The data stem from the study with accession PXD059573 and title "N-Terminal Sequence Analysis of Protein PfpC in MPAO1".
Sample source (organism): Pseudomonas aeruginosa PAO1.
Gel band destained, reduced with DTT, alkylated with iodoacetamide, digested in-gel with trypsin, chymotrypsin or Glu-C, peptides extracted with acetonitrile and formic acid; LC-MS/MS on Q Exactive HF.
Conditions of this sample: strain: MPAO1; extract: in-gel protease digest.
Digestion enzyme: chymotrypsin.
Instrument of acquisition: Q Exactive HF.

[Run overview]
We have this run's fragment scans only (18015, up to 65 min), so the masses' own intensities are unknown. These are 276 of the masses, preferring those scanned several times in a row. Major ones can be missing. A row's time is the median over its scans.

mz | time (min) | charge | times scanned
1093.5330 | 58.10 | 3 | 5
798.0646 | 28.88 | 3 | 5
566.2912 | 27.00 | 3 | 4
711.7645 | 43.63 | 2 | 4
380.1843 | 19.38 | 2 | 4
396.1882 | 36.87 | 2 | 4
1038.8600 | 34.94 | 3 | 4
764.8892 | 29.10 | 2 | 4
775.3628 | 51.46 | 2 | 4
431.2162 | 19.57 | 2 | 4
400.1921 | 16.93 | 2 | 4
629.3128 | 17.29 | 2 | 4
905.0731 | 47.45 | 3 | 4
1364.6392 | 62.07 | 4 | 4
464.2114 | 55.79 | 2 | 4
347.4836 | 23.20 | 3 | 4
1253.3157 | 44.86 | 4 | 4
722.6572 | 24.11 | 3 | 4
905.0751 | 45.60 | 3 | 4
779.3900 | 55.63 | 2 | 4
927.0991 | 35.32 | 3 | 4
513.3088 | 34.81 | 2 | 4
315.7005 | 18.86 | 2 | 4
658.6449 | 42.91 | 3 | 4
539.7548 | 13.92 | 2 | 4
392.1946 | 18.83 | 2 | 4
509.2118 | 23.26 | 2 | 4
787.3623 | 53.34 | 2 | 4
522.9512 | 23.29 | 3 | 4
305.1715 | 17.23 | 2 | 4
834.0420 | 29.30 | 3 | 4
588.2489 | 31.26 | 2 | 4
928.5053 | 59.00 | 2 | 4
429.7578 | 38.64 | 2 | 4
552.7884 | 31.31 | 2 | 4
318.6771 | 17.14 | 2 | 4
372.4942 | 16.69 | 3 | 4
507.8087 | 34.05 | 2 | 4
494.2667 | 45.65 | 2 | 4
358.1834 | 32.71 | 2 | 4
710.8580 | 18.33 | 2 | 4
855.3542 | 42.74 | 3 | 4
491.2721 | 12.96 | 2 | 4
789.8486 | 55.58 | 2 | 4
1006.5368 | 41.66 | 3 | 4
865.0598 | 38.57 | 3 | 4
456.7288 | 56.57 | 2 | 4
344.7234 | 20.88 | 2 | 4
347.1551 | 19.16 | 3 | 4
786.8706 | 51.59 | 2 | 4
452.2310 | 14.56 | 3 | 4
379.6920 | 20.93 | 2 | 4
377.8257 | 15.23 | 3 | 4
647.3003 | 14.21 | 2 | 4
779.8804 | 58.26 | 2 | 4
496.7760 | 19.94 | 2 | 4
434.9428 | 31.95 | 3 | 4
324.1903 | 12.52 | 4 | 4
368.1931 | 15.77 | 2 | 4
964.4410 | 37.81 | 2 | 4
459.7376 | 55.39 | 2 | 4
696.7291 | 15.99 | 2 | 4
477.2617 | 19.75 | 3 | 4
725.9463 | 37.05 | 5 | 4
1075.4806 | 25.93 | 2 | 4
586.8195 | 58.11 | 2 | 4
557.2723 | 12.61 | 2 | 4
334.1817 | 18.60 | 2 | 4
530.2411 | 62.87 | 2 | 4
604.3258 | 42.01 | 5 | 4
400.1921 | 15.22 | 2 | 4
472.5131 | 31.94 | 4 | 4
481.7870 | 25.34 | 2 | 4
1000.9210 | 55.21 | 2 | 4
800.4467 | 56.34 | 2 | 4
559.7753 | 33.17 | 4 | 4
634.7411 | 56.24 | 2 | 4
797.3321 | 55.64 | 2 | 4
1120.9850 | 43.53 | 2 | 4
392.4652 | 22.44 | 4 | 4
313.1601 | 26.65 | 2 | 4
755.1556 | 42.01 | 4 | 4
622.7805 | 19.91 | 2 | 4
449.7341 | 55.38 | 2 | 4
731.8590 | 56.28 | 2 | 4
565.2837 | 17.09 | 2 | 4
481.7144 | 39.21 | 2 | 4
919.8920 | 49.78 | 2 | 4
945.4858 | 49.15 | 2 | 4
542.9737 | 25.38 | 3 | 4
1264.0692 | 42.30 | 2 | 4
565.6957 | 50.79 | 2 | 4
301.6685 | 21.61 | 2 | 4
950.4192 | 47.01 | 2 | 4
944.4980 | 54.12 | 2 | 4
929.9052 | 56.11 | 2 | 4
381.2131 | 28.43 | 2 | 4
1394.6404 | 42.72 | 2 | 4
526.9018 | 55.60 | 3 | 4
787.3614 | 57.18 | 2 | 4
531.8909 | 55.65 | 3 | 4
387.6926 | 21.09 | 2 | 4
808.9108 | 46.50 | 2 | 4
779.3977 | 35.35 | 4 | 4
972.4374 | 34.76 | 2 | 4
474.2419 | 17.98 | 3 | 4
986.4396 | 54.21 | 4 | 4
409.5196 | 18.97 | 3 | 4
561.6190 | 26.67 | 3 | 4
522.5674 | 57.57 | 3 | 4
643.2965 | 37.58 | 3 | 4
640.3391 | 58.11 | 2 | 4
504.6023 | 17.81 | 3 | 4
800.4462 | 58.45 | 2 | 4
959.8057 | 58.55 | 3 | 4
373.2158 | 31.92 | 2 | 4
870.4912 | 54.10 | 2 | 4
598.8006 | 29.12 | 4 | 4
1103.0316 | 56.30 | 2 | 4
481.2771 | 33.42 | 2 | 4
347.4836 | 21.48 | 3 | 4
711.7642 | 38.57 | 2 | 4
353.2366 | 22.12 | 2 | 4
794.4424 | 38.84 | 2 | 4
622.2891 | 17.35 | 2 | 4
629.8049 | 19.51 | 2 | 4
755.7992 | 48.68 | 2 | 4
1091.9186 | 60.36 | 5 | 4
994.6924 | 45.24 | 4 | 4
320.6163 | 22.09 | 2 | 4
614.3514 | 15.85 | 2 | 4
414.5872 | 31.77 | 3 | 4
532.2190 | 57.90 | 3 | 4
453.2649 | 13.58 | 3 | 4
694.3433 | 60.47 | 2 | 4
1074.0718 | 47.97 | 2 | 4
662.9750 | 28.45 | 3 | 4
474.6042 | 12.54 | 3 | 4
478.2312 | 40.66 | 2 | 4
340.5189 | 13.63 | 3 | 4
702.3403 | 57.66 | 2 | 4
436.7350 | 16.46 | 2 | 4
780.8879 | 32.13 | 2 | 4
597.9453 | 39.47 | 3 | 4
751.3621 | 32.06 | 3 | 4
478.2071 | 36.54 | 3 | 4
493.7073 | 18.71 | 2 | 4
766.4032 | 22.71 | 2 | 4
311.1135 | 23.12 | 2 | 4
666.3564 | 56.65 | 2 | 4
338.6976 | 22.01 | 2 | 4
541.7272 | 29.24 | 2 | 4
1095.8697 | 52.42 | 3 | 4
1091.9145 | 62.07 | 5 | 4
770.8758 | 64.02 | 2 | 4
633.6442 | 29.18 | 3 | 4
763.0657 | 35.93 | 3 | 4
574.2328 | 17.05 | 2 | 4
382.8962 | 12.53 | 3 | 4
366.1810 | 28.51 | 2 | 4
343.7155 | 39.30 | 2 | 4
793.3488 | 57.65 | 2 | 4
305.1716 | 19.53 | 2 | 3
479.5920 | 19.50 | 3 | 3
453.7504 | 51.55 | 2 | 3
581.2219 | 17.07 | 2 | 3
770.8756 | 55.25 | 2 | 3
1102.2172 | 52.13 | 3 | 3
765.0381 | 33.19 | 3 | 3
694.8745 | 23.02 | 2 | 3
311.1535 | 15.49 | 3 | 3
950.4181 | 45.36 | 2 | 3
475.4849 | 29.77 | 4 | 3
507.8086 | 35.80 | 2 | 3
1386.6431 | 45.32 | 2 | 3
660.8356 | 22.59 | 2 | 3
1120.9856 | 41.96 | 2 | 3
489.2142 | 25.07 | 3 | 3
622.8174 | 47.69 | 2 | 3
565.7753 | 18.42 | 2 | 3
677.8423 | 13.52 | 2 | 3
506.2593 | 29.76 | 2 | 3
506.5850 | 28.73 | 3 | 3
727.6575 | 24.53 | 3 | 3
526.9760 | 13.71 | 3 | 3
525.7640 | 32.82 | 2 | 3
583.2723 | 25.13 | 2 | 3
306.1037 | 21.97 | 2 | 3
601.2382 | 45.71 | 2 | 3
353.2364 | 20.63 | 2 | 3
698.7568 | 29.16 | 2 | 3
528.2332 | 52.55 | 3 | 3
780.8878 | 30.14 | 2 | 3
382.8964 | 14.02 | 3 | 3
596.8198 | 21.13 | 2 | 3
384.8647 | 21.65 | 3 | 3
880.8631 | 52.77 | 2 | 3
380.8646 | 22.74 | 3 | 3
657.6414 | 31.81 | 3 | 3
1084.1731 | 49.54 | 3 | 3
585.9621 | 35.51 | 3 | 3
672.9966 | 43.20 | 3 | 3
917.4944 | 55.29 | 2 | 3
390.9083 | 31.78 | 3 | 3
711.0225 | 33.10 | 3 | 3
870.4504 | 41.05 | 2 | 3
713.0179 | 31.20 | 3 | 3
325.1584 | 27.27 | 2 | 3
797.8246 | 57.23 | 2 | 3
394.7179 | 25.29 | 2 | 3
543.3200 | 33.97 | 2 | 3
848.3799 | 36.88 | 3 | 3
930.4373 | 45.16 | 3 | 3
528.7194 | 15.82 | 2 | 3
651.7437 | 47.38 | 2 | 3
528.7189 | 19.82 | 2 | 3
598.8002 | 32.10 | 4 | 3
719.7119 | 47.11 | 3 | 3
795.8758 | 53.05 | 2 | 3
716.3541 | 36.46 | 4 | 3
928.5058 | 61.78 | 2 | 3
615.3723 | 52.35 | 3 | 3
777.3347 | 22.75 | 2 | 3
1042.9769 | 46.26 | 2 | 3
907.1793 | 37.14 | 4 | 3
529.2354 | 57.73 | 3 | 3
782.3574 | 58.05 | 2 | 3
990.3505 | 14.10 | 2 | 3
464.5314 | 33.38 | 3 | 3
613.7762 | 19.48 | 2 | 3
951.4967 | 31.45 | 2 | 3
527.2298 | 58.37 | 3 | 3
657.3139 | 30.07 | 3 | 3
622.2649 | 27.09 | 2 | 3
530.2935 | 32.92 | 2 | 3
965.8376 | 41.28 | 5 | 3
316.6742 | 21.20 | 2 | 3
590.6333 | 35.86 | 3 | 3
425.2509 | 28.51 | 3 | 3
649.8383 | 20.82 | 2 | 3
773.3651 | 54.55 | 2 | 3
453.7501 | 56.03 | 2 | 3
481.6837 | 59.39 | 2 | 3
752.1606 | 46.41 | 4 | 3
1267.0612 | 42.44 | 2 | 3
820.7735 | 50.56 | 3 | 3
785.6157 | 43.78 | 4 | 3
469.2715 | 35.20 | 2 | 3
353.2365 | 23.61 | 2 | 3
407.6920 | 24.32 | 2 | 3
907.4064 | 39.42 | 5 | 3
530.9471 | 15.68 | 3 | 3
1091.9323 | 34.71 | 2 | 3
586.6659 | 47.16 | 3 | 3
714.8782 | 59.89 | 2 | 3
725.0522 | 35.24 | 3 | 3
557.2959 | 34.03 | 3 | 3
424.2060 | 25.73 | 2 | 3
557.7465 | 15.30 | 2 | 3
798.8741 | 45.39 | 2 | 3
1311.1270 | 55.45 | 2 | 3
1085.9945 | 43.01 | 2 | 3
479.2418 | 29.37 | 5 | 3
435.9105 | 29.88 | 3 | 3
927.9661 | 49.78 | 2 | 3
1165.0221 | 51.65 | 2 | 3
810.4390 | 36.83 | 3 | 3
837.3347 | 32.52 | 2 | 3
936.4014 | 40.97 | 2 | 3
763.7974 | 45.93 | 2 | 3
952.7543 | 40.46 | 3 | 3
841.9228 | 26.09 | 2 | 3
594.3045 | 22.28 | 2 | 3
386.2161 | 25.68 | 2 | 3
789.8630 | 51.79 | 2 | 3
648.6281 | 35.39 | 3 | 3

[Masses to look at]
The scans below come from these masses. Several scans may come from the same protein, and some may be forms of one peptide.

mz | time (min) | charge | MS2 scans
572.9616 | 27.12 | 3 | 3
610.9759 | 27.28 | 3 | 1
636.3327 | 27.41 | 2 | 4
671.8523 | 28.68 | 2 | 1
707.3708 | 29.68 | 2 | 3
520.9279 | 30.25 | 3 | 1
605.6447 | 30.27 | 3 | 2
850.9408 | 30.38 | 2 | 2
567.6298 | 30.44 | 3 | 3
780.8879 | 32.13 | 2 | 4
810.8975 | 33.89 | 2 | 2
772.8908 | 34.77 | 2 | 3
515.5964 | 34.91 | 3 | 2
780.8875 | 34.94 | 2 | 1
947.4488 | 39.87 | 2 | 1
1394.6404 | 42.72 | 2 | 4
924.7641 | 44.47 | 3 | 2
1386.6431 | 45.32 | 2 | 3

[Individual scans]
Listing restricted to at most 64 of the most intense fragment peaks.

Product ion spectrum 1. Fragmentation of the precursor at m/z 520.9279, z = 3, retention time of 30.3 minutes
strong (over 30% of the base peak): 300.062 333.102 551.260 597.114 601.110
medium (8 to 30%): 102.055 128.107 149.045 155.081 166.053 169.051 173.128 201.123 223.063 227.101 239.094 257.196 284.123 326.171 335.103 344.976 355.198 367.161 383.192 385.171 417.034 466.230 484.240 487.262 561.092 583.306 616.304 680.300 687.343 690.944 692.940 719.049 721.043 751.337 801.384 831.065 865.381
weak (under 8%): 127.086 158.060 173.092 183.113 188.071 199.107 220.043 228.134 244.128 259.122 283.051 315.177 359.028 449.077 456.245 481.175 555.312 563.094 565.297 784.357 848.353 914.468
Identified fragments: {"y(1) +M[+15.9949]": 166.053, "y(5)": 551.260, "y(6) +E": 680.300, "y(7) +A": 751.337, "y(8) +N": 865.381, "b(2) +VT": 201.123, "b(4) +GP": 355.198, "b(5) +E": 484.240, "b(6) +V": 583.306, "y(2)-CH4SO": 173.092, "y(3)-CH4SO": 244.128, "y(5)-CH4SO": 487.262, "y(6)-CH4SO": 616.304, "y(7)-CH4SO": 687.343, "y(8)-CH4SO": 801.384, "y(8)-NH3": 848.353, "y(9)-CH4SO": 914.468, "b(2)-H2O": 183.113, "b(5)-H2O": 466.230, "b(6)-H2O": 565.297, "a(2)": 173.128, "a(5)": 456.245, "a(6)": 555.312, "immonium E": 102.055}
Proposed sequence: VTGPEVINAESRAAM[+15.9949]
Probability correct: 99%

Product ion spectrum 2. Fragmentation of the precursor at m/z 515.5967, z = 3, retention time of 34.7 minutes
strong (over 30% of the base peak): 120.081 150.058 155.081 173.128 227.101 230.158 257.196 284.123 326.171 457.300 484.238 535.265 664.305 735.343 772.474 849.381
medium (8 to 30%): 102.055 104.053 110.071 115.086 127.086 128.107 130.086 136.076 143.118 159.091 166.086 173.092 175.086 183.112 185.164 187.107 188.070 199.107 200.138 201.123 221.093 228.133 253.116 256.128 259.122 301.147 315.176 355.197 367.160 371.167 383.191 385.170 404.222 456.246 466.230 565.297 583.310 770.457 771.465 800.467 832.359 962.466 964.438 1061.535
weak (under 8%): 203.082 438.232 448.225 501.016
Relative to scan 1, the neutral mass is about 15.99 Da lighter. Shared peaks include that scan's b(2), b(4), b(5) and b(6). Shifted by that mass: that scan's y(1) to 150.058, y(5) to 535.265, y(6) to 664.305, y(7) to 735.343, y(8) to 849.381.
Identified fragments: {"y(1) +M": 150.058, "y(2) +A": 221.093, "y(4) +RA": 448.225, "y(5) +S": 535.265, "y(6) +E": 664.305, "y(7) +A": 735.343, "y(8) +N": 849.381, "y(9) +I": 962.466, "y(10) +V": 1061.535, "b(2) +VT": 201.123, "b(4) +GP": 355.197, "b(5) +E": 484.238, "b(6) +V": 583.310, "y(8)-NH3": 832.359, "b(2)-H2O": 183.112, "b(5)-H2O": 466.230, "b(6)-H2O": 565.297, "a(2)": 173.128, "a(5)": 456.246, "int TGP": 256.128, "int GPE": 284.123, "int SRA": 315.176, "int PEV": 326.171, "int GPEV": 383.191, "int TGPE": 385.170, "immonium E": 102.055, "immonium M": 104.053}
Proposed sequence: VTGPEVINAESRAAM
Probability correct: 99%

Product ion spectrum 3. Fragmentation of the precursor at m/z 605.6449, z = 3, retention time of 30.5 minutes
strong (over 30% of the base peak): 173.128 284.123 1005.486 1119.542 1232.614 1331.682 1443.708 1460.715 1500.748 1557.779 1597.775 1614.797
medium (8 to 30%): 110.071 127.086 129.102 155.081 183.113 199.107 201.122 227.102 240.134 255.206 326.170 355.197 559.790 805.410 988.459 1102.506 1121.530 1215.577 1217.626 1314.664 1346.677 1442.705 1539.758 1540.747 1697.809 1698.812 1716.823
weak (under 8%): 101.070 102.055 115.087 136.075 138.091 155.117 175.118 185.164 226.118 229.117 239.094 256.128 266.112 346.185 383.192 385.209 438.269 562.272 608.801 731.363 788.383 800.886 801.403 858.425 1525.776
Relative to scan 2, the neutral mass is about 270.14 Da heavier. Shared peaks include that scan's b(2) and b(4). Moved by the same mass: that scan's y(5) to 805.410 (y(7) here), y(7) to 1005.486 (y(9) here), y(9) to 1232.614 (y(11) here), y(10) to 1331.682 (y(12) here).
Identified fragments: {"y(5)": 562.272, "y(7) +SR": 805.410, "y(9) +AE": 1005.486, "y(11) +IN": 1232.614, "y(12) +V": 1331.682, "y(13) +E": 1460.715, "y(14) +P": 1557.779, "y(15) +G": 1614.797, "y(16)++ +T": 858.425, "b(2) +VT": 201.122, "b(4) +GP": 355.197, "y(7)-NH3": 788.383, "y(9)-NH3": 988.459, "y(10)-NH3": 1102.506, "y(11)-NH3": 1215.577, "y(12)-NH3": 1314.664, "y(13)-H2O": 1442.705, "y(13)-NH3": 1443.708, "y(14)-H2O": 1539.758, "y(14)-NH3": 1540.747, "y(15)-NH3": 1597.775, "y(16)-NH3": 1698.812, "b(2)-H2O": 183.113, "b(3)-H2O": 240.134, "a(2)": 173.128, "int GP-CO": 127.086, "int GP": 155.081, "int PE-CO": 199.107, "int PE": 227.102, "int EV": 229.117, "int TGP": 256.128, "int GPE-H2O": 266.112, "int GPE": 284.123, "int PEV": 326.170, "int GPEV": 383.192, "immonium E": 102.055}
Proposed sequence: VTGPEVINAESRAAMRN
Probability correct: 99%

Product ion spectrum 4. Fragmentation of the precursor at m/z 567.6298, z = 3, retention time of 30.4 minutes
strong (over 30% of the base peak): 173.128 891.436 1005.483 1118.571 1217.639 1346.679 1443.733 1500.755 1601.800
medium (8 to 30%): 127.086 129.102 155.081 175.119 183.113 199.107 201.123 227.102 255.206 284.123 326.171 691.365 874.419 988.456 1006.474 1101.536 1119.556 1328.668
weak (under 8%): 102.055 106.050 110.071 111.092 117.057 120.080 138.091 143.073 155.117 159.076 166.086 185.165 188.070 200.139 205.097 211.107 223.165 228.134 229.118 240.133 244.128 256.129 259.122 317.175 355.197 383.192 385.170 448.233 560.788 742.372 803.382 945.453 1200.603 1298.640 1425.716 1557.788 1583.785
Against scan 3, the neutral mass is about 114.05 Da lighter. Shared peaks include scan 3's b(2) and b(4). Shifted by that mass: scan 3's y(5) to 448.233 (y(4) here), y(7) to 691.365 (y(6) here), y(9) to 891.436 (y(8) here), y(11) to 1118.571 (y(10) here), y(12) to 1217.639 (y(11) here).
Identified fragments: {"y(1) +R": 175.119, "y(4) +AAM": 448.233, "y(6) +SR": 691.365, "y(8) +AE": 891.436, "y(9) +N": 1005.483, "y(10) +I": 1118.571, "y(11) +V": 1217.639, "y(12) +E": 1346.679, "y(13) +P": 1443.733, "y(14) +G": 1500.755, "y(15) +T": 1601.800, "b(2) +VT": 201.123, "b(4) +GP": 355.197, "y(7)-NH3": 803.382, "y(8)-NH3": 874.419, "y(9)-NH3": 988.456, "y(10)-NH3": 1101.536, "y(11)-NH3": 1200.603, "y(12)-H2O": 1328.668, "y(13)-H2O": 1425.716, "y(14)-NH3++": 742.372, "y(15)-H2O": 1583.785, "b(2)-H2O": 183.113, "b(3)-H2O": 240.133, "a(2)": 173.128, "int GP-CO": 127.086, "int GP": 155.081, "int TG": 159.076, "int PE-CO": 199.107, "int IN-CO": 200.139, "int EV-H2O": 211.107, "int PE": 227.102, "int IN": 228.134, "int EV": 229.118, "int TGP": 256.129, "int GPE": 284.123, "int PEV": 326.171, "int GPEV": 383.192, "int TGPE": 385.170, "immonium E": 102.055}
Proposed sequence: VTGPEVINAESRAAMR
Probability correct: 99%

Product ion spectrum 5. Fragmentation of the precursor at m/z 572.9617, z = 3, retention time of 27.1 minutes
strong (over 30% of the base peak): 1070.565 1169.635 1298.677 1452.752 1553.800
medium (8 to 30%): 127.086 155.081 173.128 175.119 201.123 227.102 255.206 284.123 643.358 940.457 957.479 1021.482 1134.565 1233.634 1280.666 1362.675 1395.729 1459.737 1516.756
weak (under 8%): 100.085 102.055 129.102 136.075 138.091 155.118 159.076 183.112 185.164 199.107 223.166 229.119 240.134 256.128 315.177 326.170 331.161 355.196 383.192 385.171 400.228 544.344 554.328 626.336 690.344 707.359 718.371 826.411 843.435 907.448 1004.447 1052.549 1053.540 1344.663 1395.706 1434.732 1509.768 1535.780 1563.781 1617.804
Against scan 4, the neutral mass is about 16.00 Da heavier. Recurring here: scan 4's b(2), b(4) and y(1). Shifted by that mass: scan 4's y(6) to 707.359, y(8) to 907.448, y(9) to 1021.482, y(10) to 1134.565, y(11) to 1233.634.
Identified fragments: {"y(1) +R": 175.119, "y(6)": 707.359, "y(8) +AE": 907.448, "y(9) +N": 1021.482, "y(10) +I": 1134.565, "y(11) +V": 1233.634, "y(12) +E": 1362.675, "y(13) +P": 1459.737, "y(14) +G": 1516.756, "y(15) +T": 1617.804, "b(2) +VT": 201.123, "b(4) +GP": 355.196, "b(14)": 1395.729, "y(4)-CH4SO": 400.228, "y(6)-CH4SO": 643.358, "y(9)-CH4SO": 957.479, "y(9)-NH3": 1004.447, "y(10)-CH4SO": 1070.565, "y(11)-CH4SO": 1169.635, "y(12)-CH4SO": 1298.677, "y(12)-H2O": 1344.663, "y(14)-CH4SO": 1452.752, "y(15)-CH4SO": 1553.800, "b(2)-H2O": 183.112, "b(3)-H2O": 240.134, "a(2)": 173.128, "int TGP": 256.128, "int GPE": 284.123, "int SRA": 315.177, "int PEV": 326.170, "int GPEV": 383.192, "int TGPE": 385.171, "immonium E": 102.055}
Proposed sequence: VTGPEVINAESRAAM[+15.9949]R
Probability correct: 99%

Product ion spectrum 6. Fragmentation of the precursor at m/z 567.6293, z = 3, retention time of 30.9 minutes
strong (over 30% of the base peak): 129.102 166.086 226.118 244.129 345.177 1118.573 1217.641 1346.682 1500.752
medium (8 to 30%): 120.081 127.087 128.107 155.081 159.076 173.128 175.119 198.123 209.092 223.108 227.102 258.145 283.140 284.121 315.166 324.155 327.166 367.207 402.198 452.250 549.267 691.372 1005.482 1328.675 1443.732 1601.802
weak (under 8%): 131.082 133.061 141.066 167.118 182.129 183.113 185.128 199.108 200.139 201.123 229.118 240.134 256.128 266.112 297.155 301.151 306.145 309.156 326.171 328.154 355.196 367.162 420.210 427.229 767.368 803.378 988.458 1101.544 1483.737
The same precursor as scan 4 and at about the same time. Shared peaks include scan 4's y(6), y(9), y(10), y(11), y(12), y(13), y(14) and y(15).
Identified fragments: {"y(1) +R": 175.119, "y(6)": 691.372, "y(9) +NAE": 1005.482, "y(10) +I": 1118.573, "y(11) +V": 1217.641, "y(12) +E": 1346.682, "y(13) +P": 1443.732, "y(14) +G": 1500.752, "y(15) +T": 1601.802, "b(2) +VT": 201.123, "b(3) +G": 258.145, "b(4) +P": 355.196, "y(7)-NH3": 803.378, "y(7)-NH3++": 402.198, "y(9)-NH3": 988.458, "y(10)-NH3": 1101.544, "y(12)-H2O": 1328.675, "y(14)-NH3": 1483.737, "b(2)-H2O": 183.113, "b(3)-H2O": 240.134, "a(2)": 173.128, "int TGP": 256.128, "int PEV": 326.171}
Proposed sequence: VTGPEVINAESRAAMR
Probability correct: 99%

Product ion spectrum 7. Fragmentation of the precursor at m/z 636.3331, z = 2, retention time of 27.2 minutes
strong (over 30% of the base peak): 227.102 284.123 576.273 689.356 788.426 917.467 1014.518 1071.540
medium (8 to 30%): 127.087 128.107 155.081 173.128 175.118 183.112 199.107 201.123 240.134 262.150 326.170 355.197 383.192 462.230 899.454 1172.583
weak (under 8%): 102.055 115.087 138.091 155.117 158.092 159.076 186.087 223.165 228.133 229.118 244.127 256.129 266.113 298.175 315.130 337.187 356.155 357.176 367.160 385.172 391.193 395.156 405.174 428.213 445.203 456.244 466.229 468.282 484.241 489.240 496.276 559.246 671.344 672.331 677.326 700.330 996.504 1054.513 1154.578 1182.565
Compared with scan 2, the neutral mass is about 273.12 Da lighter. Shared peaks include that scan's b(2), b(4) and b(5). Moved by the same mass: scan 2's y(5) to 262.150 (y(2) here), y(6) to 391.193 (y(3) here), y(7) to 462.230 (y(4) here), y(8) to 576.273 (y(5) here), y(9) to 689.356 (y(6) here).
Identified fragments: {"y(1) +R": 175.118, "y(2) +S": 262.150, "y(3) +E": 391.193, "y(4) +A": 462.230, "y(5) +N": 576.273, "y(6) +I": 689.356, "y(7) +V": 788.426, "y(8) +E": 917.467, "y(9) +P": 1014.518, "y(10) +G": 1071.540, "y(11) +T": 1172.583, "b(2) +VT": 201.123, "b(4) +GP": 355.197, "b(5) +E": 484.241, "y(1)-NH3": 158.092, "y(4)-NH3": 445.203, "y(5)-NH3": 559.246, "y(6)-H2O": 671.344, "y(6)-NH3": 672.331, "y(8)-H2O": 899.454, "y(9)-H2O": 996.504, "y(10)-NH3": 1054.513, "y(11)-H2O": 1154.578, "b(2)-H2O": 183.112, "b(3)-H2O": 240.134, "b(4)-H2O": 337.187, "b(5)-H2O": 466.229, "a(2)": 173.128, "a(5)": 456.244, "int GP-CO": 127.087, "int GP": 155.081, "int TG": 159.076, "int NA": 186.087, "int PE-CO": 199.107, "int PE": 227.102, "int IN": 228.133, "int EV": 229.118, "int TGP": 256.129, "int GPE-H2O": 266.113, "int GPE": 284.123, "int NAE": 315.130, "int PEV": 326.170, "int GPEV": 383.192, "int TGPE": 385.172, "int INAE": 428.213, "immonium E": 102.055}
Proposed sequence: VTGPEVINAESR
Probability correct: 99%

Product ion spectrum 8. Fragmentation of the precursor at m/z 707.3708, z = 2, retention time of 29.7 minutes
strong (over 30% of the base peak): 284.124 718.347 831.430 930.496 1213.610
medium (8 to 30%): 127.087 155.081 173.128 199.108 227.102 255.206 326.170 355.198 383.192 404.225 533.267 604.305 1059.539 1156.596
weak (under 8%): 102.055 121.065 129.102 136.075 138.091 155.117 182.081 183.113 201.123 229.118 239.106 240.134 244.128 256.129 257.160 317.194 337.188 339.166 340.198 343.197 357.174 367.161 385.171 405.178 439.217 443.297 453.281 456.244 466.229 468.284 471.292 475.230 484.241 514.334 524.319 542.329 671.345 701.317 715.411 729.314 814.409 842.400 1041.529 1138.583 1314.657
Compared with scan 2, the neutral mass is about 131.04 Da lighter. The peaks in common include scan 2's b(2), b(4) and b(5). Shifted by that mass: that scan's y(5) to 404.225 (y(4) here), y(6) to 533.267 (y(5) here), y(7) to 604.305 (y(6) here), y(8) to 718.347 (y(7) here), y(9) to 831.430 (y(8) here).
Identified fragments: {"y(3) +RAA": 317.194, "y(4) +S": 404.225, "y(5) +E": 533.267, "y(6) +A": 604.305, "y(7) +N": 718.347, "y(8) +I": 831.430, "y(9) +V": 930.496, "y(10) +E": 1059.539, "y(11) +P": 1156.596, "y(12) +G": 1213.610, "y(13) +T": 1314.657, "b(2) +VT": 201.123, "b(4) +GP": 355.198, "b(5) +E": 484.241, "y(7)-NH3": 701.317, "y(8)-NH3": 814.409, "y(10)-H2O": 1041.529, "y(11)-H2O": 1138.583, "b(2)-H2O": 183.113, "b(3)-H2O": 240.134, "b(4)-H2O": 337.188, "b(5)-H2O": 466.229, "a(2)": 173.128, "a(5)": 456.244, "int GP-CO": 127.087, "int GP": 155.081, "int PE-CO": 199.108, "int PE": 227.102, "int EV": 229.118, "int TGP": 256.129, "int GPE": 284.124, "int PEV": 326.170, "int GPEV": 383.192, "int TGPE": 385.171, "immonium E": 102.055}
Proposed sequence: VTGPEVINAESRAA
Probability correct: 99%

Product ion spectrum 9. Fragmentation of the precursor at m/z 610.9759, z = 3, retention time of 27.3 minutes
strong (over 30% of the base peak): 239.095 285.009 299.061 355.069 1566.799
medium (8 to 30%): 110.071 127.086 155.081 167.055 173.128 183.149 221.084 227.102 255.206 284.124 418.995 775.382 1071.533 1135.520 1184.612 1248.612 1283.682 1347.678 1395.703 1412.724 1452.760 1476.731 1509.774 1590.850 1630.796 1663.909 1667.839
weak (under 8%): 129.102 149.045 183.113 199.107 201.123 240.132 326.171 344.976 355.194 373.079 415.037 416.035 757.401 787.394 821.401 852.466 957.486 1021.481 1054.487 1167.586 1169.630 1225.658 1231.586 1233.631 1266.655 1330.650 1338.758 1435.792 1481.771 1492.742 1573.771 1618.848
Against scan 3, the neutral mass is about 15.99 Da heavier. Shared peaks include scan 3's b(2) and b(4). Shifted by that mass: that scan's y(7) to 821.401, y(9) to 1021.481, y(11) to 1248.612, y(12) to 1347.678, y(13) to 1476.731.
Identified fragments: {"y(7)": 821.401, "y(9) +AE": 1021.481, "y(10) +N": 1135.520, "y(11) +I": 1248.612, "y(12) +V": 1347.678, "y(13) +E": 1476.731, "y(14) +P": 1573.771, "y(14)++": 787.394, "y(15) +G": 1630.796, "b(2) +VT": 201.123, "b(4) +GP": 355.194, "b(14)": 1395.703, "y(7)-CH4SO": 757.401, "y(9)-CH4SO": 957.486, "y(10)-CH4SO": 1071.533, "y(11)-CH4SO": 1184.612, "y(11)-NH3": 1231.586, "y(12)-CH4SO": 1283.682, "y(12)-NH3": 1330.650, "y(13)-CH4SO": 1412.724, "y(14)-CH4SO": 1509.774, "y(15)-CH4SO": 1566.799, "y(16)-CH4SO": 1667.839, "b(2)-H2O": 183.113, "b(3)-H2O": 240.132, "a(2)": 173.128}
Proposed sequence: VTGPEVINAESRAAM[+15.9949]RN
Probability correct: 99%

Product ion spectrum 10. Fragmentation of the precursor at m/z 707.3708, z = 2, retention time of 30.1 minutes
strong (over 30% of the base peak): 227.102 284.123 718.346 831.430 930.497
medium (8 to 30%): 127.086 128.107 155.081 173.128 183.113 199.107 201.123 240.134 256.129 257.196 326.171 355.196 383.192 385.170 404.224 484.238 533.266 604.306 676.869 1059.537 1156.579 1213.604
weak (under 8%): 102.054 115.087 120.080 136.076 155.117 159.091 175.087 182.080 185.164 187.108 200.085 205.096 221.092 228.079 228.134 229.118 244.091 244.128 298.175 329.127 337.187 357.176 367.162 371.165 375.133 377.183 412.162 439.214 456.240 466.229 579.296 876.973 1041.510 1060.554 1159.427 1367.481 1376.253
Same precursor as scan 8 and at about the same time. The peaks in common include scan 8's y(4), y(5), y(6), y(7), y(8), y(9), y(10) and y(12).
Identified fragments: {"y(4)": 404.224, "y(5) +E": 533.266, "y(6) +A": 604.306, "y(7) +N": 718.346, "y(8) +I": 831.430, "y(9) +V": 930.497, "y(10) +E": 1059.537, "y(12) +GP": 1213.604, "b(2) +VT": 201.123, "b(4) +GP": 355.196, "b(5) +E": 484.238, "b(2)-H2O": 183.113, "b(3)-H2O": 240.134, "b(4)-H2O": 337.187, "b(5)-H2O": 466.229, "a(2)": 173.128, "a(5)": 456.240, "int GP-CO": 127.086, "int GP": 155.081, "int PE-CO": 199.107, "int PE": 227.102, "int IN": 228.134, "int EV": 229.118, "int TGP": 256.129, "int GPE": 284.123, "int PEV": 326.171, "int GPEV": 383.192, "int TGPE": 385.170, "immonium E": 102.054}
Proposed sequence: VTGPEVINAESRAA
Probability correct: 99%

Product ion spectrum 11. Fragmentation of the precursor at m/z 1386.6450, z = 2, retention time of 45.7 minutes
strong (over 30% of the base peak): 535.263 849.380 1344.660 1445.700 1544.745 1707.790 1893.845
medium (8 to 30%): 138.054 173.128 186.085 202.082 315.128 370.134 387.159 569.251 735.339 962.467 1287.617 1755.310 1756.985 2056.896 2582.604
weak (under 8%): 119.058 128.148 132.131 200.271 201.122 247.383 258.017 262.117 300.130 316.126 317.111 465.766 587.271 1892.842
Relative to scan 2, the neutral mass is about 1227.51 Da heavier. Shared peaks include that scan's y(5), y(7), y(8) and y(9).
Identified fragments: {"y(5)": 535.263, "y(7) +AE": 735.339, "y(8) +N": 849.380, "y(9) +I": 962.467, "y(12) +PEV": 1287.617, "y(13) +G": 1344.660, "y(14) +T": 1445.700, "y(15) +V": 1544.745, "b(2) +SI": 201.122, "b(6)": 587.271, "a(2)": 173.128, "int NA": 186.085, "int SN": 202.082, "int NNA": 300.130, "int NAE": 315.128, "int SNNA": 387.159}
Proposed sequence: SISNNAEYGEYVTGPEVINAESRAAM
Probability correct: 90%

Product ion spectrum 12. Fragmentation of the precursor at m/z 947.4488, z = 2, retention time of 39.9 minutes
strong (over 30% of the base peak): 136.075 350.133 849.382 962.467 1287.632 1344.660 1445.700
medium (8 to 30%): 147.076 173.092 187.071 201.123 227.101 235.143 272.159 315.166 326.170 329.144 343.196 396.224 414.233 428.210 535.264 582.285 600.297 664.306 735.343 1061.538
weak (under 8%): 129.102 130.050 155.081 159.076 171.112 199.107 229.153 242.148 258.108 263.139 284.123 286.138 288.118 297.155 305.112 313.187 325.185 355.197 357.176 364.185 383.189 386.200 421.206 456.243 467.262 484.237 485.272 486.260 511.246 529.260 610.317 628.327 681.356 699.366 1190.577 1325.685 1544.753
Compared with scan 2, this peptide measures about 349.11 Da heavier. Recurring here: that scan's y(5), y(6), y(7), y(8), y(9) and y(10).
Identified fragments: {"y(5)": 535.264, "y(6) +E": 664.306, "y(7) +A": 735.343, "y(8) +N": 849.382, "y(9) +I": 962.467, "y(10) +V": 1061.538, "y(11) +E": 1190.577, "y(12) +P": 1287.632, "y(13) +G": 1344.660, "y(14) +T": 1445.700, "b(2) +GE": 187.071, "b(3) +Y": 350.133, "a(2)": 159.076, "int GP": 155.081, "int PE-CO": 199.107, "int VT": 201.123, "int PE": 227.101, "int YV-CO": 235.143, "int YV": 263.139, "int GPE": 284.123, "int AES": 288.118, "int PEV": 326.170, "int VTGP": 355.197, "int YVT": 364.185, "int GPEV": 383.189, "int YVTG": 421.206, "int INAE": 428.210, "int EVIN": 456.243, "immonium Y": 136.075}
Proposed sequence: GEYVTGPEVINAESRAAM
Probability correct: 90%

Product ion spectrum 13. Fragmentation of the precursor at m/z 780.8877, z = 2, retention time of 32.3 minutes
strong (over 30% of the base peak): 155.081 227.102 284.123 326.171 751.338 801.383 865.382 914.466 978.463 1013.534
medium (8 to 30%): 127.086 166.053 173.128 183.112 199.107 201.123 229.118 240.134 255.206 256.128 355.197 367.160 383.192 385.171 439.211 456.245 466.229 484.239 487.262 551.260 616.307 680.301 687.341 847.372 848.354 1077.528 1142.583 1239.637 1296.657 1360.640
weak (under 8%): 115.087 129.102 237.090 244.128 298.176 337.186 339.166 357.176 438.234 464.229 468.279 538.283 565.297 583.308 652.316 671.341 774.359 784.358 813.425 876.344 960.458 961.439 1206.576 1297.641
Same neutral mass as scan 1, in a different charge state, but 2 min later. The peaks in common include scan 1's b(4), b(5), b(6), y(1), y(5), y(6), y(7) and y(8).
Identified fragments: {"y(1) +M[+15.9949]": 166.053, "y(2) +A": 237.090, "y(4) +RA": 464.229, "y(5) +S": 551.260, "y(6) +E": 680.301, "y(7) +A": 751.338, "y(8) +N": 865.382, "y(9) +I": 978.463, "y(10) +V": 1077.528, "y(11) +E": 1206.576, "y(12)++ +P": 652.316, "y(13) +G": 1360.640, "b(2) +VT": 201.123, "b(4) +GP": 355.197, "b(5) +E": 484.239, "b(6) +V": 583.308, "y(3)-CH4SO": 244.128, "y(5)-CH4SO": 487.262, "y(6)-CH4SO": 616.307, "y(7)-CH4SO": 687.341, "y(8)-CH4SO": 801.383, "y(8)-H2O": 847.372, "y(8)-NH3": 848.354, "y(9)-CH4SO": 914.466, "y(9)-H2O": 960.458, "y(9)-NH3": 961.439, "y(10)-CH4SO": 1013.534, "y(11)-CH4SO": 1142.583, "y(12)-CH4SO": 1239.637, "y(13)-CH4SO": 1296.657, "b(2)-H2O": 183.112, "b(3)-H2O": 240.134, "b(4)-H2O": 337.186, "b(5)-H2O": 466.229, "b(6)-H2O": 565.297, "a(2)": 173.128, "a(5)": 456.245, "int GP-CO": 127.086, "int GP": 155.081, "int PE-CO": 199.107, "int PE": 227.102, "int EV": 229.118, "int TGP": 256.128, "int GPE": 284.123, "int PEV": 326.171, "int GPEV": 383.192, "int TGPE": 385.171}
Proposed sequence: VTGPEVINAESRAAM[+15.9949]
Probability correct: 99%

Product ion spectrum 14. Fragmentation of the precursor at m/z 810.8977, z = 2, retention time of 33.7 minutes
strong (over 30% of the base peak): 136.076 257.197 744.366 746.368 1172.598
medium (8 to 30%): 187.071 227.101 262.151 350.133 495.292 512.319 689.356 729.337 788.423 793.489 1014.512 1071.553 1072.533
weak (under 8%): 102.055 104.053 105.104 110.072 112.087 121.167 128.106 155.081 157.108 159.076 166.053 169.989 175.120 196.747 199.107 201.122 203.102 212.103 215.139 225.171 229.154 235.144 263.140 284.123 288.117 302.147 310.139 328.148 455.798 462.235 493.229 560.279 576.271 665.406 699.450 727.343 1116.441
Against scan 12, this peptide measures about 273.10 Da lighter. Recurring here: scan 12's b(2) and b(3). Moved by the same mass: that scan's y(7) to 462.235 (y(4) here), y(8) to 576.271 (y(5) here), y(9) to 689.356 (y(6) here), y(10) to 788.423 (y(7) here), y(12) to 1014.512 (y(9) here).
Identified fragments: {"y(1) +R": 175.120, "y(2) +S": 262.151, "y(4) +AE": 462.235, "y(5) +N": 576.271, "y(6) +I": 689.356, "y(7) +V": 788.423, "y(9) +PE": 1014.512, "y(11) +TG": 1172.598, "b(2) +GE": 187.071, "b(3) +Y": 350.133, "y(1)-H2O": 157.108, "a(2)": 159.076, "int GPE": 284.123, "int AES": 288.117, "int EYVT": 493.229, "immonium E": 102.055, "immonium R-NH3": 112.087, "immonium Y": 136.076}
Proposed sequence: GEYVTGPEVINAESR
Probability correct: 99%

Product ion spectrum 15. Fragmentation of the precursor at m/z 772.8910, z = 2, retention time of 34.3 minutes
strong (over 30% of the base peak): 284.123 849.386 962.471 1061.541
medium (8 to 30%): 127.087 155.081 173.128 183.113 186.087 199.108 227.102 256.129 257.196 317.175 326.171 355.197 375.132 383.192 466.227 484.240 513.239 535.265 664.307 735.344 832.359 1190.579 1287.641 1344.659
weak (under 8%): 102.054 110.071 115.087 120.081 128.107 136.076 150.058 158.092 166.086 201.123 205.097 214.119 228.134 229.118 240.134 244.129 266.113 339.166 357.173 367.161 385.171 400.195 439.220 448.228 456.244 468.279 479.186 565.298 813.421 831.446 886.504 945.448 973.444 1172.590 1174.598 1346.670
The same neutral mass as scan 2, in a different charge state and at about the same time. Recurring here: that scan's b(5), y(1), y(5), y(6), y(7), y(8), y(9) and y(10).
Identified fragments: {"y(1) +M": 150.058, "y(5)": 535.265, "y(6) +E": 664.307, "y(7) +A": 735.344, "y(8) +N": 849.386, "y(9) +I": 962.471, "y(10) +V": 1061.541, "y(11) +E": 1190.579, "y(12) +P": 1287.641, "y(13) +G": 1344.659, "b(2) +VT": 201.123, "b(4) +GP": 355.197, "b(5) +E": 484.240, "y(8)-NH3": 832.359, "y(9)-NH3": 945.448, "b(2)-H2O": 183.113, "b(3)-H2O": 240.134, "b(5)-H2O": 466.227, "b(6)-H2O": 565.298, "a(2)": 173.128, "a(5)": 456.244, "int GP-CO": 127.087, "int GP": 155.081, "int NA-CO": 158.092, "int NA": 186.087, "int PE-CO": 199.108, "int PE": 227.102, "int IN": 228.134, "int EV": 229.118, "int TGP": 256.129, "int GPE-H2O": 266.113, "int GPE": 284.123, "int PEV": 326.171, "int GPEV": 383.192, "int TGPE": 385.171, "immonium E": 102.054}
Proposed sequence: VTGPEVINAESRAAM
Probability correct: 99%

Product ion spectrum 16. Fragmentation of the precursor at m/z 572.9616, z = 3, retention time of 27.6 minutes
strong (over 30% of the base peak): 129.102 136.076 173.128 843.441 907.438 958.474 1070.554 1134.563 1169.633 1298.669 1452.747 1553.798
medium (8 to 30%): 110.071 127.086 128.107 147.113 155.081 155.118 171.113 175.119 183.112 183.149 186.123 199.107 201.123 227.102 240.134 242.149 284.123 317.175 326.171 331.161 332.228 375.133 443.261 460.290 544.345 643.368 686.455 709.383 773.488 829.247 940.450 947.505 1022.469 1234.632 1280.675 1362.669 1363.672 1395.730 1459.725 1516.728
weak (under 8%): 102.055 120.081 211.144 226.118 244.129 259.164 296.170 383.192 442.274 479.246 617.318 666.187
Same precursor as scan 5 and at about the same time. Shared peaks include that scan's b(2), b(14), y(1), y(8), y(10), y(12), y(13) and y(14).
Identified fragments: {"y(1) +R": 175.119, "y(8)": 907.438, "y(10) +IN": 1134.563, "y(11)++ +V": 617.318, "y(12) +E": 1362.669, "y(13) +P": 1459.725, "y(14) +G": 1516.728, "b(2) +VT": 201.123, "b(14)": 1395.730, "y(8)-CH4SO": 843.441, "y(11)-CH4SO": 1169.633, "y(12)-CH4SO": 1298.669, "y(14)-CH4SO": 1452.747, "y(15)-CH4SO": 1553.798, "b(2)-H2O": 183.112, "b(3)-H2O": 240.134, "a(2)": 173.128, "int GPE": 284.123, "int PEV": 326.171, "int GPEV": 383.192, "immonium E": 102.055, "y(12) M+1": 1363.672}
Proposed sequence: VTGPEVINAESRAAM[+15.9949]R
Probability correct: 99%

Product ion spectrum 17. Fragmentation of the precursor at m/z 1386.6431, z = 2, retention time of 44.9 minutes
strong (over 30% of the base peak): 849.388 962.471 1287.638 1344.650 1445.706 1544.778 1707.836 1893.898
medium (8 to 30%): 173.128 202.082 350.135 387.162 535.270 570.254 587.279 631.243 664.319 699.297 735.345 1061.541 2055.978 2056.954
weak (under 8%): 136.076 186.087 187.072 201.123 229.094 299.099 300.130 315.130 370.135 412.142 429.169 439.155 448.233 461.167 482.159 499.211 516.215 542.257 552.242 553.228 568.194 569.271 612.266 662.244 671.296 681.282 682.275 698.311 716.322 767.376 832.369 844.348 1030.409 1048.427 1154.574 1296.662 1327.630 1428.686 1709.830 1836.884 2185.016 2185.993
The same precursor as scan 11. Shared peaks include scan 11's y(5), y(7), y(8), y(9), y(12), y(13), y(14) and y(15).
Identified fragments: {"y(4)": 448.233, "y(5) +S": 535.270, "y(7) +AE": 735.345, "y(8) +N": 849.388, "y(9) +I": 962.471, "y(10) +V": 1061.541, "y(12) +PE": 1287.638, "y(13) +G": 1344.650, "y(14) +T": 1445.706, "y(15) +V": 1544.778, "y(16) +Y": 1707.836, "y(17) +E": 1836.884, "y(18) +G": 1893.898, "y(19) +Y": 2056.954, "y(20) +E": 2185.993, "b(2) +SI": 201.123, "b(6)": 587.279, "b(7) +E": 716.322, "y(8)-NH3": 832.369, "y(13)-NH3": 1327.630, "y(14)-NH3": 1428.686, "b(5)-NH3": 499.211, "b(6)-H2O": 569.271, "b(6)-NH3": 570.254, "b(7)-H2O": 698.311, "b(7)-NH3": 699.297, "b(10)-NH3": 1048.427, "a(2)": 173.128, "int NA": 186.087, "int GE": 187.072, "int SN": 202.082, "int NN": 229.094, "int NNA": 300.130, "int NAE": 315.130, "int EYG": 350.135, "int SNNA": 387.162, "immonium Y": 136.076}
Proposed sequence: SISNNAEYGEYVTGPEVINAESRAAM
Probability correct: 99%

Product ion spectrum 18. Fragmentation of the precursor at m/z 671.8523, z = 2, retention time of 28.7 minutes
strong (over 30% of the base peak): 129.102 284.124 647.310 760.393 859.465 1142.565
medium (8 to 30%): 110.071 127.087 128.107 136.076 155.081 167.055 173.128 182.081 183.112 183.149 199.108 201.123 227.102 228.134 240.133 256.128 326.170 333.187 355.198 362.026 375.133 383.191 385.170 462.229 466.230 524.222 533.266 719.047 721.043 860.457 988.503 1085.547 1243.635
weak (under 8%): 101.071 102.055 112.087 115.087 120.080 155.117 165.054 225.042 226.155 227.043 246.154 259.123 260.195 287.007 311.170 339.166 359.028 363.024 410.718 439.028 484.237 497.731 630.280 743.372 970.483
Compared with scan 8, this peptide measures about 71.04 Da lighter. Recurring here: that scan's b(2), b(4) and b(5). Moved by the same mass: scan 8's y(3) to 246.154 (y(2) here), y(4) to 333.187 (y(3) here), y(5) to 462.229 (y(4) here), y(6) to 533.266 (y(5) here), y(7) to 647.310 (y(6) here).
Identified fragments: {"y(2) +RA": 246.154, "y(3) +S": 333.187, "y(4) +E": 462.229, "y(5) +A": 533.266, "y(6) +N": 647.310, "y(7) +I": 760.393, "y(8) +V": 859.465, "y(9) +E": 988.503, "y(10) +P": 1085.547, "y(11) +G": 1142.565, "y(12) +T": 1243.635, "b(2) +VT": 201.123, "b(4) +GP": 355.198, "b(5) +E": 484.237, "y(6)-NH3": 630.280, "y(7)-NH3": 743.372, "y(9)-H2O": 970.483, "b(2)-H2O": 183.112, "b(3)-H2O": 240.133, "b(5)-H2O": 466.230, "a(2)": 173.128, "int GP-CO": 127.087, "int GP": 155.081, "int PE-CO": 199.108, "int PE": 227.102, "int IN": 228.134, "int TGP": 256.128, "int GPE": 284.124, "int PEV": 326.170, "int GPEV": 383.191, "int TGPE": 385.170, "immonium E": 102.055, "immonium R-NH3": 112.087}
Proposed sequence: VTGPEVINAESRA
Probability correct: 99%

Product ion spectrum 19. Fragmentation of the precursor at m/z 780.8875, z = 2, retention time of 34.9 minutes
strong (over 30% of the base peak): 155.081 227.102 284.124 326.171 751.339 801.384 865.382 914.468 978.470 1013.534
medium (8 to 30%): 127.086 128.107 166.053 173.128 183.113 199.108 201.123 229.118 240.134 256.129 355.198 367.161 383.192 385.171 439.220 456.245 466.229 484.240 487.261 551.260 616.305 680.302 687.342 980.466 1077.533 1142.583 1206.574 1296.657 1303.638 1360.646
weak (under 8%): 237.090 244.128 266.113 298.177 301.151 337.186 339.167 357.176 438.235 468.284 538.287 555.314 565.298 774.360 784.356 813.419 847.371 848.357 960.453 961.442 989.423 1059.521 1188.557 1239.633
The same precursor as scan 13, but 3 min later. Recurring here: that scan's y(5), y(6), y(7), y(8), y(9), y(10), y(11) and y(13).
Identified fragments: {"y(1) +M[+15.9949]": 166.053, "y(2) +A": 237.090, "y(5) +SRA": 551.260, "y(6) +E": 680.302, "y(7) +A": 751.339, "y(8) +N": 865.382, "y(9) +I": 978.470, "y(10) +V": 1077.533, "y(11) +E": 1206.574, "y(12) +P": 1303.638, "y(13) +G": 1360.646, "b(2) +VT": 201.123, "b(4) +GP": 355.198, "b(5) +E": 484.240, "y(3)-CH4SO": 244.128, "y(5)-CH4SO": 487.261, "y(6)-CH4SO": 616.305, "y(7)-CH4SO": 687.342, "y(8)-CH4SO": 801.384, "y(8)-H2O": 847.371, "y(8)-NH3": 848.357, "y(9)-CH4SO": 914.468, "y(9)-H2O": 960.453, "y(9)-NH3": 961.442, "y(10)-CH4SO": 1013.534, "y(10)-H2O": 1059.521, "y(11)-CH4SO": 1142.583, "y(11)-H2O": 1188.557, "y(12)-CH4SO": 1239.633, "y(13)-CH4SO": 1296.657, "b(2)-H2O": 183.113, "b(3)-H2O": 240.134, "b(4)-H2O": 337.186, "b(5)-H2O": 466.229, "b(6)-H2O": 565.298, "a(2)": 173.128, "a(5)": 456.245, "int GP-CO": 127.086, "int GP": 155.081, "int PE-CO": 199.108, "int PE": 227.102, "int EV": 229.118, "int TGP": 256.129, "int GPE-H2O": 266.113, "int GPE": 284.124, "int PEV": 326.171, "int GPEV": 383.192, "int TGPE": 385.171}
Proposed sequence: VTGPEVINAESRAAM[+15.9949]
Probability correct: 99%

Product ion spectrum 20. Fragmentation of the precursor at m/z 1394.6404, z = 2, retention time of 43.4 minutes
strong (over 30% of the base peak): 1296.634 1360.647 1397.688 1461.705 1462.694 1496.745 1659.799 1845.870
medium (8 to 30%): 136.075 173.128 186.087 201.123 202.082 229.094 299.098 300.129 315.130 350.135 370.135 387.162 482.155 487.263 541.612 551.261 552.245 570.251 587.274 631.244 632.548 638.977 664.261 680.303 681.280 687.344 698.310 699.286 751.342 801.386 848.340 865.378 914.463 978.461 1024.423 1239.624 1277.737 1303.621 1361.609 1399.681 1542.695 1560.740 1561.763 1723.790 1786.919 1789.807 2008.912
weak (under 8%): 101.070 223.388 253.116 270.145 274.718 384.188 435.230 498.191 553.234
Compared with scan 11, the neutral mass is about 15.99 Da heavier. The peaks in common include that scan's b(2) and b(6). Shifted by that mass: scan 11's y(5) to 551.261, y(7) to 751.342, y(8) to 865.378, y(9) to 978.461, y(12) to 1303.621.
Identified fragments: {"y(5)": 551.261, "y(6) +E": 680.303, "y(7) +A": 751.342, "y(8) +N": 865.378, "y(9) +I": 978.461, "y(12) +PEV": 1303.621, "y(13) +G": 1360.647, "y(14) +T": 1461.705, "y(15) +V": 1560.740, "b(2) +SI": 201.123, "b(6)": 587.274, "y(5)-CH4SO": 487.263, "y(7)-CH4SO": 687.344, "y(8)-CH4SO": 801.386, "y(8)-NH3": 848.340, "y(9)-CH4SO": 914.463, "y(12)-CH4SO": 1239.624, "y(14)-CH4SO": 1397.688, "b(3)-H2O": 270.145, "b(4)-H2O": 384.188, "b(6)-NH3": 570.251, "b(7)-H2O": 698.310, "b(7)-NH3": 699.286, "a(2)": 173.128, "int NNA": 300.129, "int NAE": 315.130, "int EYG": 350.135, "int SNNA": 387.162, "immonium Y": 136.075}
Proposed sequence: SISNNAEYGEYVTGPEVINAESRAAM[+15.9949]
Probability correct: 90%

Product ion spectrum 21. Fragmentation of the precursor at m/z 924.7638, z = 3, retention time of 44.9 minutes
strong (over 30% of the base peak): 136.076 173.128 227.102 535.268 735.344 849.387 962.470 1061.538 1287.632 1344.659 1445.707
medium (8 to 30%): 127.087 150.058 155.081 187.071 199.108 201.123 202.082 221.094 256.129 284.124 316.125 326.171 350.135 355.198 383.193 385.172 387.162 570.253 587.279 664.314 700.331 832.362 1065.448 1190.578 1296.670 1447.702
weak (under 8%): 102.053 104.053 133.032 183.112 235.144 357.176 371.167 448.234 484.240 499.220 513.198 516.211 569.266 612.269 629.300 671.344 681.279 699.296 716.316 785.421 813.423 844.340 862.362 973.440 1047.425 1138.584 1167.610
Same neutral mass as scan 17, in a different charge state and at about the same time. Recurring here: scan 17's y(5), y(7), y(8), y(9), y(10), y(12), y(13) and y(14).
Identified fragments: {"y(1) +M": 150.058, "y(2) +A": 221.094, "y(4) +RA": 448.234, "y(5) +S": 535.268, "y(6) +E": 664.314, "y(7) +A": 735.344, "y(8) +N": 849.387, "y(9) +I": 962.470, "y(10) +V": 1061.538, "y(11) +E": 1190.578, "y(12) +P": 1287.632, "y(13) +G": 1344.659, "y(14) +T": 1445.707, "b(2) +SI": 201.123, "b(6)": 587.279, "b(7) +E": 716.316, "b(10) +YGE": 1065.448, "y(8)-NH3": 832.362, "b(2)-H2O": 183.112, "b(4)-NH3": 385.172, "b(5)-NH3": 499.220, "b(6)-H2O": 569.266, "b(6)-NH3": 570.253, "b(7)-NH3": 699.296, "b(8)-NH3": 862.362, "b(10)-H2O": 1047.425, "a(2)": 173.128, "int GP-CO": 127.087, "int GP": 155.081, "int GE": 187.071, "int PE-CO": 199.108, "int SN": 202.082, "int PE": 227.102, "int TGP": 256.129, "int GPE": 284.124, "int SNN": 316.125, "int PEV": 326.171, "int EYG": 350.135, "int VTGP": 355.198, "int GPEV": 383.193, "int SNNA": 387.162, "int YGEY": 513.198, "immonium M": 104.053, "immonium Y": 136.076}
Proposed sequence: SISNNAEYGEYVTGPEVINAESRAAM
Probability correct: 99%

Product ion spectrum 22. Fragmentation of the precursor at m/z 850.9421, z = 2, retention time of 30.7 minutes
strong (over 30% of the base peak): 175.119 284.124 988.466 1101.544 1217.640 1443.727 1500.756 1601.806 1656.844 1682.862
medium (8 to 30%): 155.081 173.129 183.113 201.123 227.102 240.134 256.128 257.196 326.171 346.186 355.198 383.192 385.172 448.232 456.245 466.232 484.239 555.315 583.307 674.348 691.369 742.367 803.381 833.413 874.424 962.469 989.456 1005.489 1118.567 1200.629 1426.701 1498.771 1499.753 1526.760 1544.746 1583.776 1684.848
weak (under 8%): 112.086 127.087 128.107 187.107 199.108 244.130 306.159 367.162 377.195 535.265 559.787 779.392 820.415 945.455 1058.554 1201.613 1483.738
Same neutral mass as scan 4, at another charge and at about the same time. Recurring here: that scan's y(4), y(6), y(9), y(10), y(11), y(13), y(14) and y(15).
Identified fragments: {"y(1) +R": 175.119, "y(2) +M": 306.159, "y(3) +A": 377.195, "y(4) +A": 448.232, "y(6) +SR": 691.369, "y(7) +E": 820.415, "y(9) +NA": 1005.489, "y(10) +I": 1118.567, "y(10)++": 559.787, "y(11) +V": 1217.640, "y(13) +PE": 1443.727, "y(14) +G": 1500.756, "y(15) +T": 1601.806, "b(2) +VT": 201.123, "b(4) +GP": 355.198, "b(5) +E": 484.239, "b(6) +V": 583.307, "b(15)": 1526.760, "y(7)-NH3": 803.381, "y(8)-NH3": 874.424, "y(9)-NH3": 988.466, "y(10)-NH3": 1101.544, "y(13)-NH3": 1426.701, "y(14)-NH3": 1483.738, "y(14)-NH3++": 742.367, "b(2)-H2O": 183.113, "b(3)-H2O": 240.134, "b(5)-H2O": 466.232, "a(2)": 173.129, "a(5)": 456.245, "a(6)": 555.315, "a(15)": 1498.771, "int GP-CO": 127.087, "int GP": 155.081, "int PE-CO": 199.108, "int PE": 227.102, "int TGP": 256.128, "int GPE": 284.124, "int PEV": 326.171, "int GPEV": 383.192, "int TGPE": 385.172, "immonium R-NH3": 112.086}
Proposed sequence: VTGPEVINAESRAAMR
Probability correct: 99%

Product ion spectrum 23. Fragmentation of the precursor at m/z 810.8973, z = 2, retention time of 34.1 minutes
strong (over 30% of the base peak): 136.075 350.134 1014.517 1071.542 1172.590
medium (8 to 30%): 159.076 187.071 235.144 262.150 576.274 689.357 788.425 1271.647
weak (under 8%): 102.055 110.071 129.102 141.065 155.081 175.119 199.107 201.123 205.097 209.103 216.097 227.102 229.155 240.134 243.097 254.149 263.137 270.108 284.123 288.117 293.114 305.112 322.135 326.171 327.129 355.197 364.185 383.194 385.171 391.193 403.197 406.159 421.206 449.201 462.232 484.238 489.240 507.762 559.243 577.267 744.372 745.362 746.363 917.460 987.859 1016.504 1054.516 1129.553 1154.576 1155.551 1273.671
Same precursor as scan 14 and at about the same time. The peaks in common include that scan's y(1), y(2), y(4), y(5), y(6), y(7), y(9) and y(11).
Identified fragments: {"y(1) +R": 175.119, "y(2) +S": 262.150, "y(3) +E": 391.193, "y(4) +A": 462.232, "y(5) +N": 576.274, "y(6) +I": 689.357, "y(7) +V": 788.425, "y(8) +E": 917.460, "y(9) +P": 1014.517, "y(9)++": 507.762, "y(10) +G": 1071.542, "y(11) +T": 1172.590, "y(12) +V": 1271.647, "b(2) +GE": 187.071, "b(3) +Y": 350.134, "b(4) +V": 449.201, "y(5)-NH3": 559.243, "y(10)-NH3": 1054.516, "y(11)-H2O": 1154.576, "y(11)-NH3": 1155.551, "a(2)": 159.076, "a(3)": 322.135, "a(4)": 421.206, "int GP": 155.081, "int PE-CO": 199.107, "int VT": 201.123, "int PE": 227.102, "int YV-CO": 235.144, "int YV": 263.137, "int AES-H2O": 270.108, "int GPE": 284.123, "int AES": 288.117, "int EY": 293.114, "int PEV": 326.171, "int VTGP": 355.197, "int YVT": 364.185, "int GPEV": 383.194, "int TGPE": 385.171, "immonium E": 102.055, "immonium Y": 136.075}
Proposed sequence: GEYVTGPEVINAESR
Probability correct: 99%

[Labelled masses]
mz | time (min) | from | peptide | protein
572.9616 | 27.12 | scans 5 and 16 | VTGPEVINAESRAAM[+15.9949]R | ilvC
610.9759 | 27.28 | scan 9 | VTGPEVINAESRAAM[+15.9949]RN | ilvC
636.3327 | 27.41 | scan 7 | VTGPEVINAESR | ilvC
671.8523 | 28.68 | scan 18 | VTGPEVINAESRA | ilvC
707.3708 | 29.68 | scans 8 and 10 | VTGPEVINAESRAA | ilvC
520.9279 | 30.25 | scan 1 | VTGPEVINAESRAAM[+15.9949] | ilvC
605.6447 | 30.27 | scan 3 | VTGPEVINAESRAAMRN | ilvC
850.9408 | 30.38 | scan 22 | VTGPEVINAESRAAMR | ilvC
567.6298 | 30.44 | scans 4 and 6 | VTGPEVINAESRAAMR | ilvC
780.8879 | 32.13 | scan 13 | VTGPEVINAESRAAM[+15.9949] | ilvC
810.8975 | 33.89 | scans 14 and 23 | GEYVTGPEVINAESR | ilvC
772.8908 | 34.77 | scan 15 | VTGPEVINAESRAAM | ilvC
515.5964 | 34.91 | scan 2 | VTGPEVINAESRAAM | ilvC
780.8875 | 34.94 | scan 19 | VTGPEVINAESRAAM[+15.9949] | ilvC
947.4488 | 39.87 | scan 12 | GEYVTGPEVINAESRAAM | ilvC
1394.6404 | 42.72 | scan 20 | SISNNAEYGEYVTGPEVINAESRAAM[+15.9949] | ilvC
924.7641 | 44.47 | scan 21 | SISNNAEYGEYVTGPEVINAESRAAM | ilvC
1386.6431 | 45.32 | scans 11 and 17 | SISNNAEYGEYVTGPEVINAESRAAM | ilvC

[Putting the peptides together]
- Scans 1, 2, 3, 4, 5, 6, 7, 8, 9, 10, 11, 12, 13, 14, 15, 16, 17, 18, 19, 20, 21, 22 and 23: 9 peptides of Ketol-acid reductoisomerase (NADP(+)) (ilvC, Q9HVA2). These scans cover residues 249-276 of its 338 residues.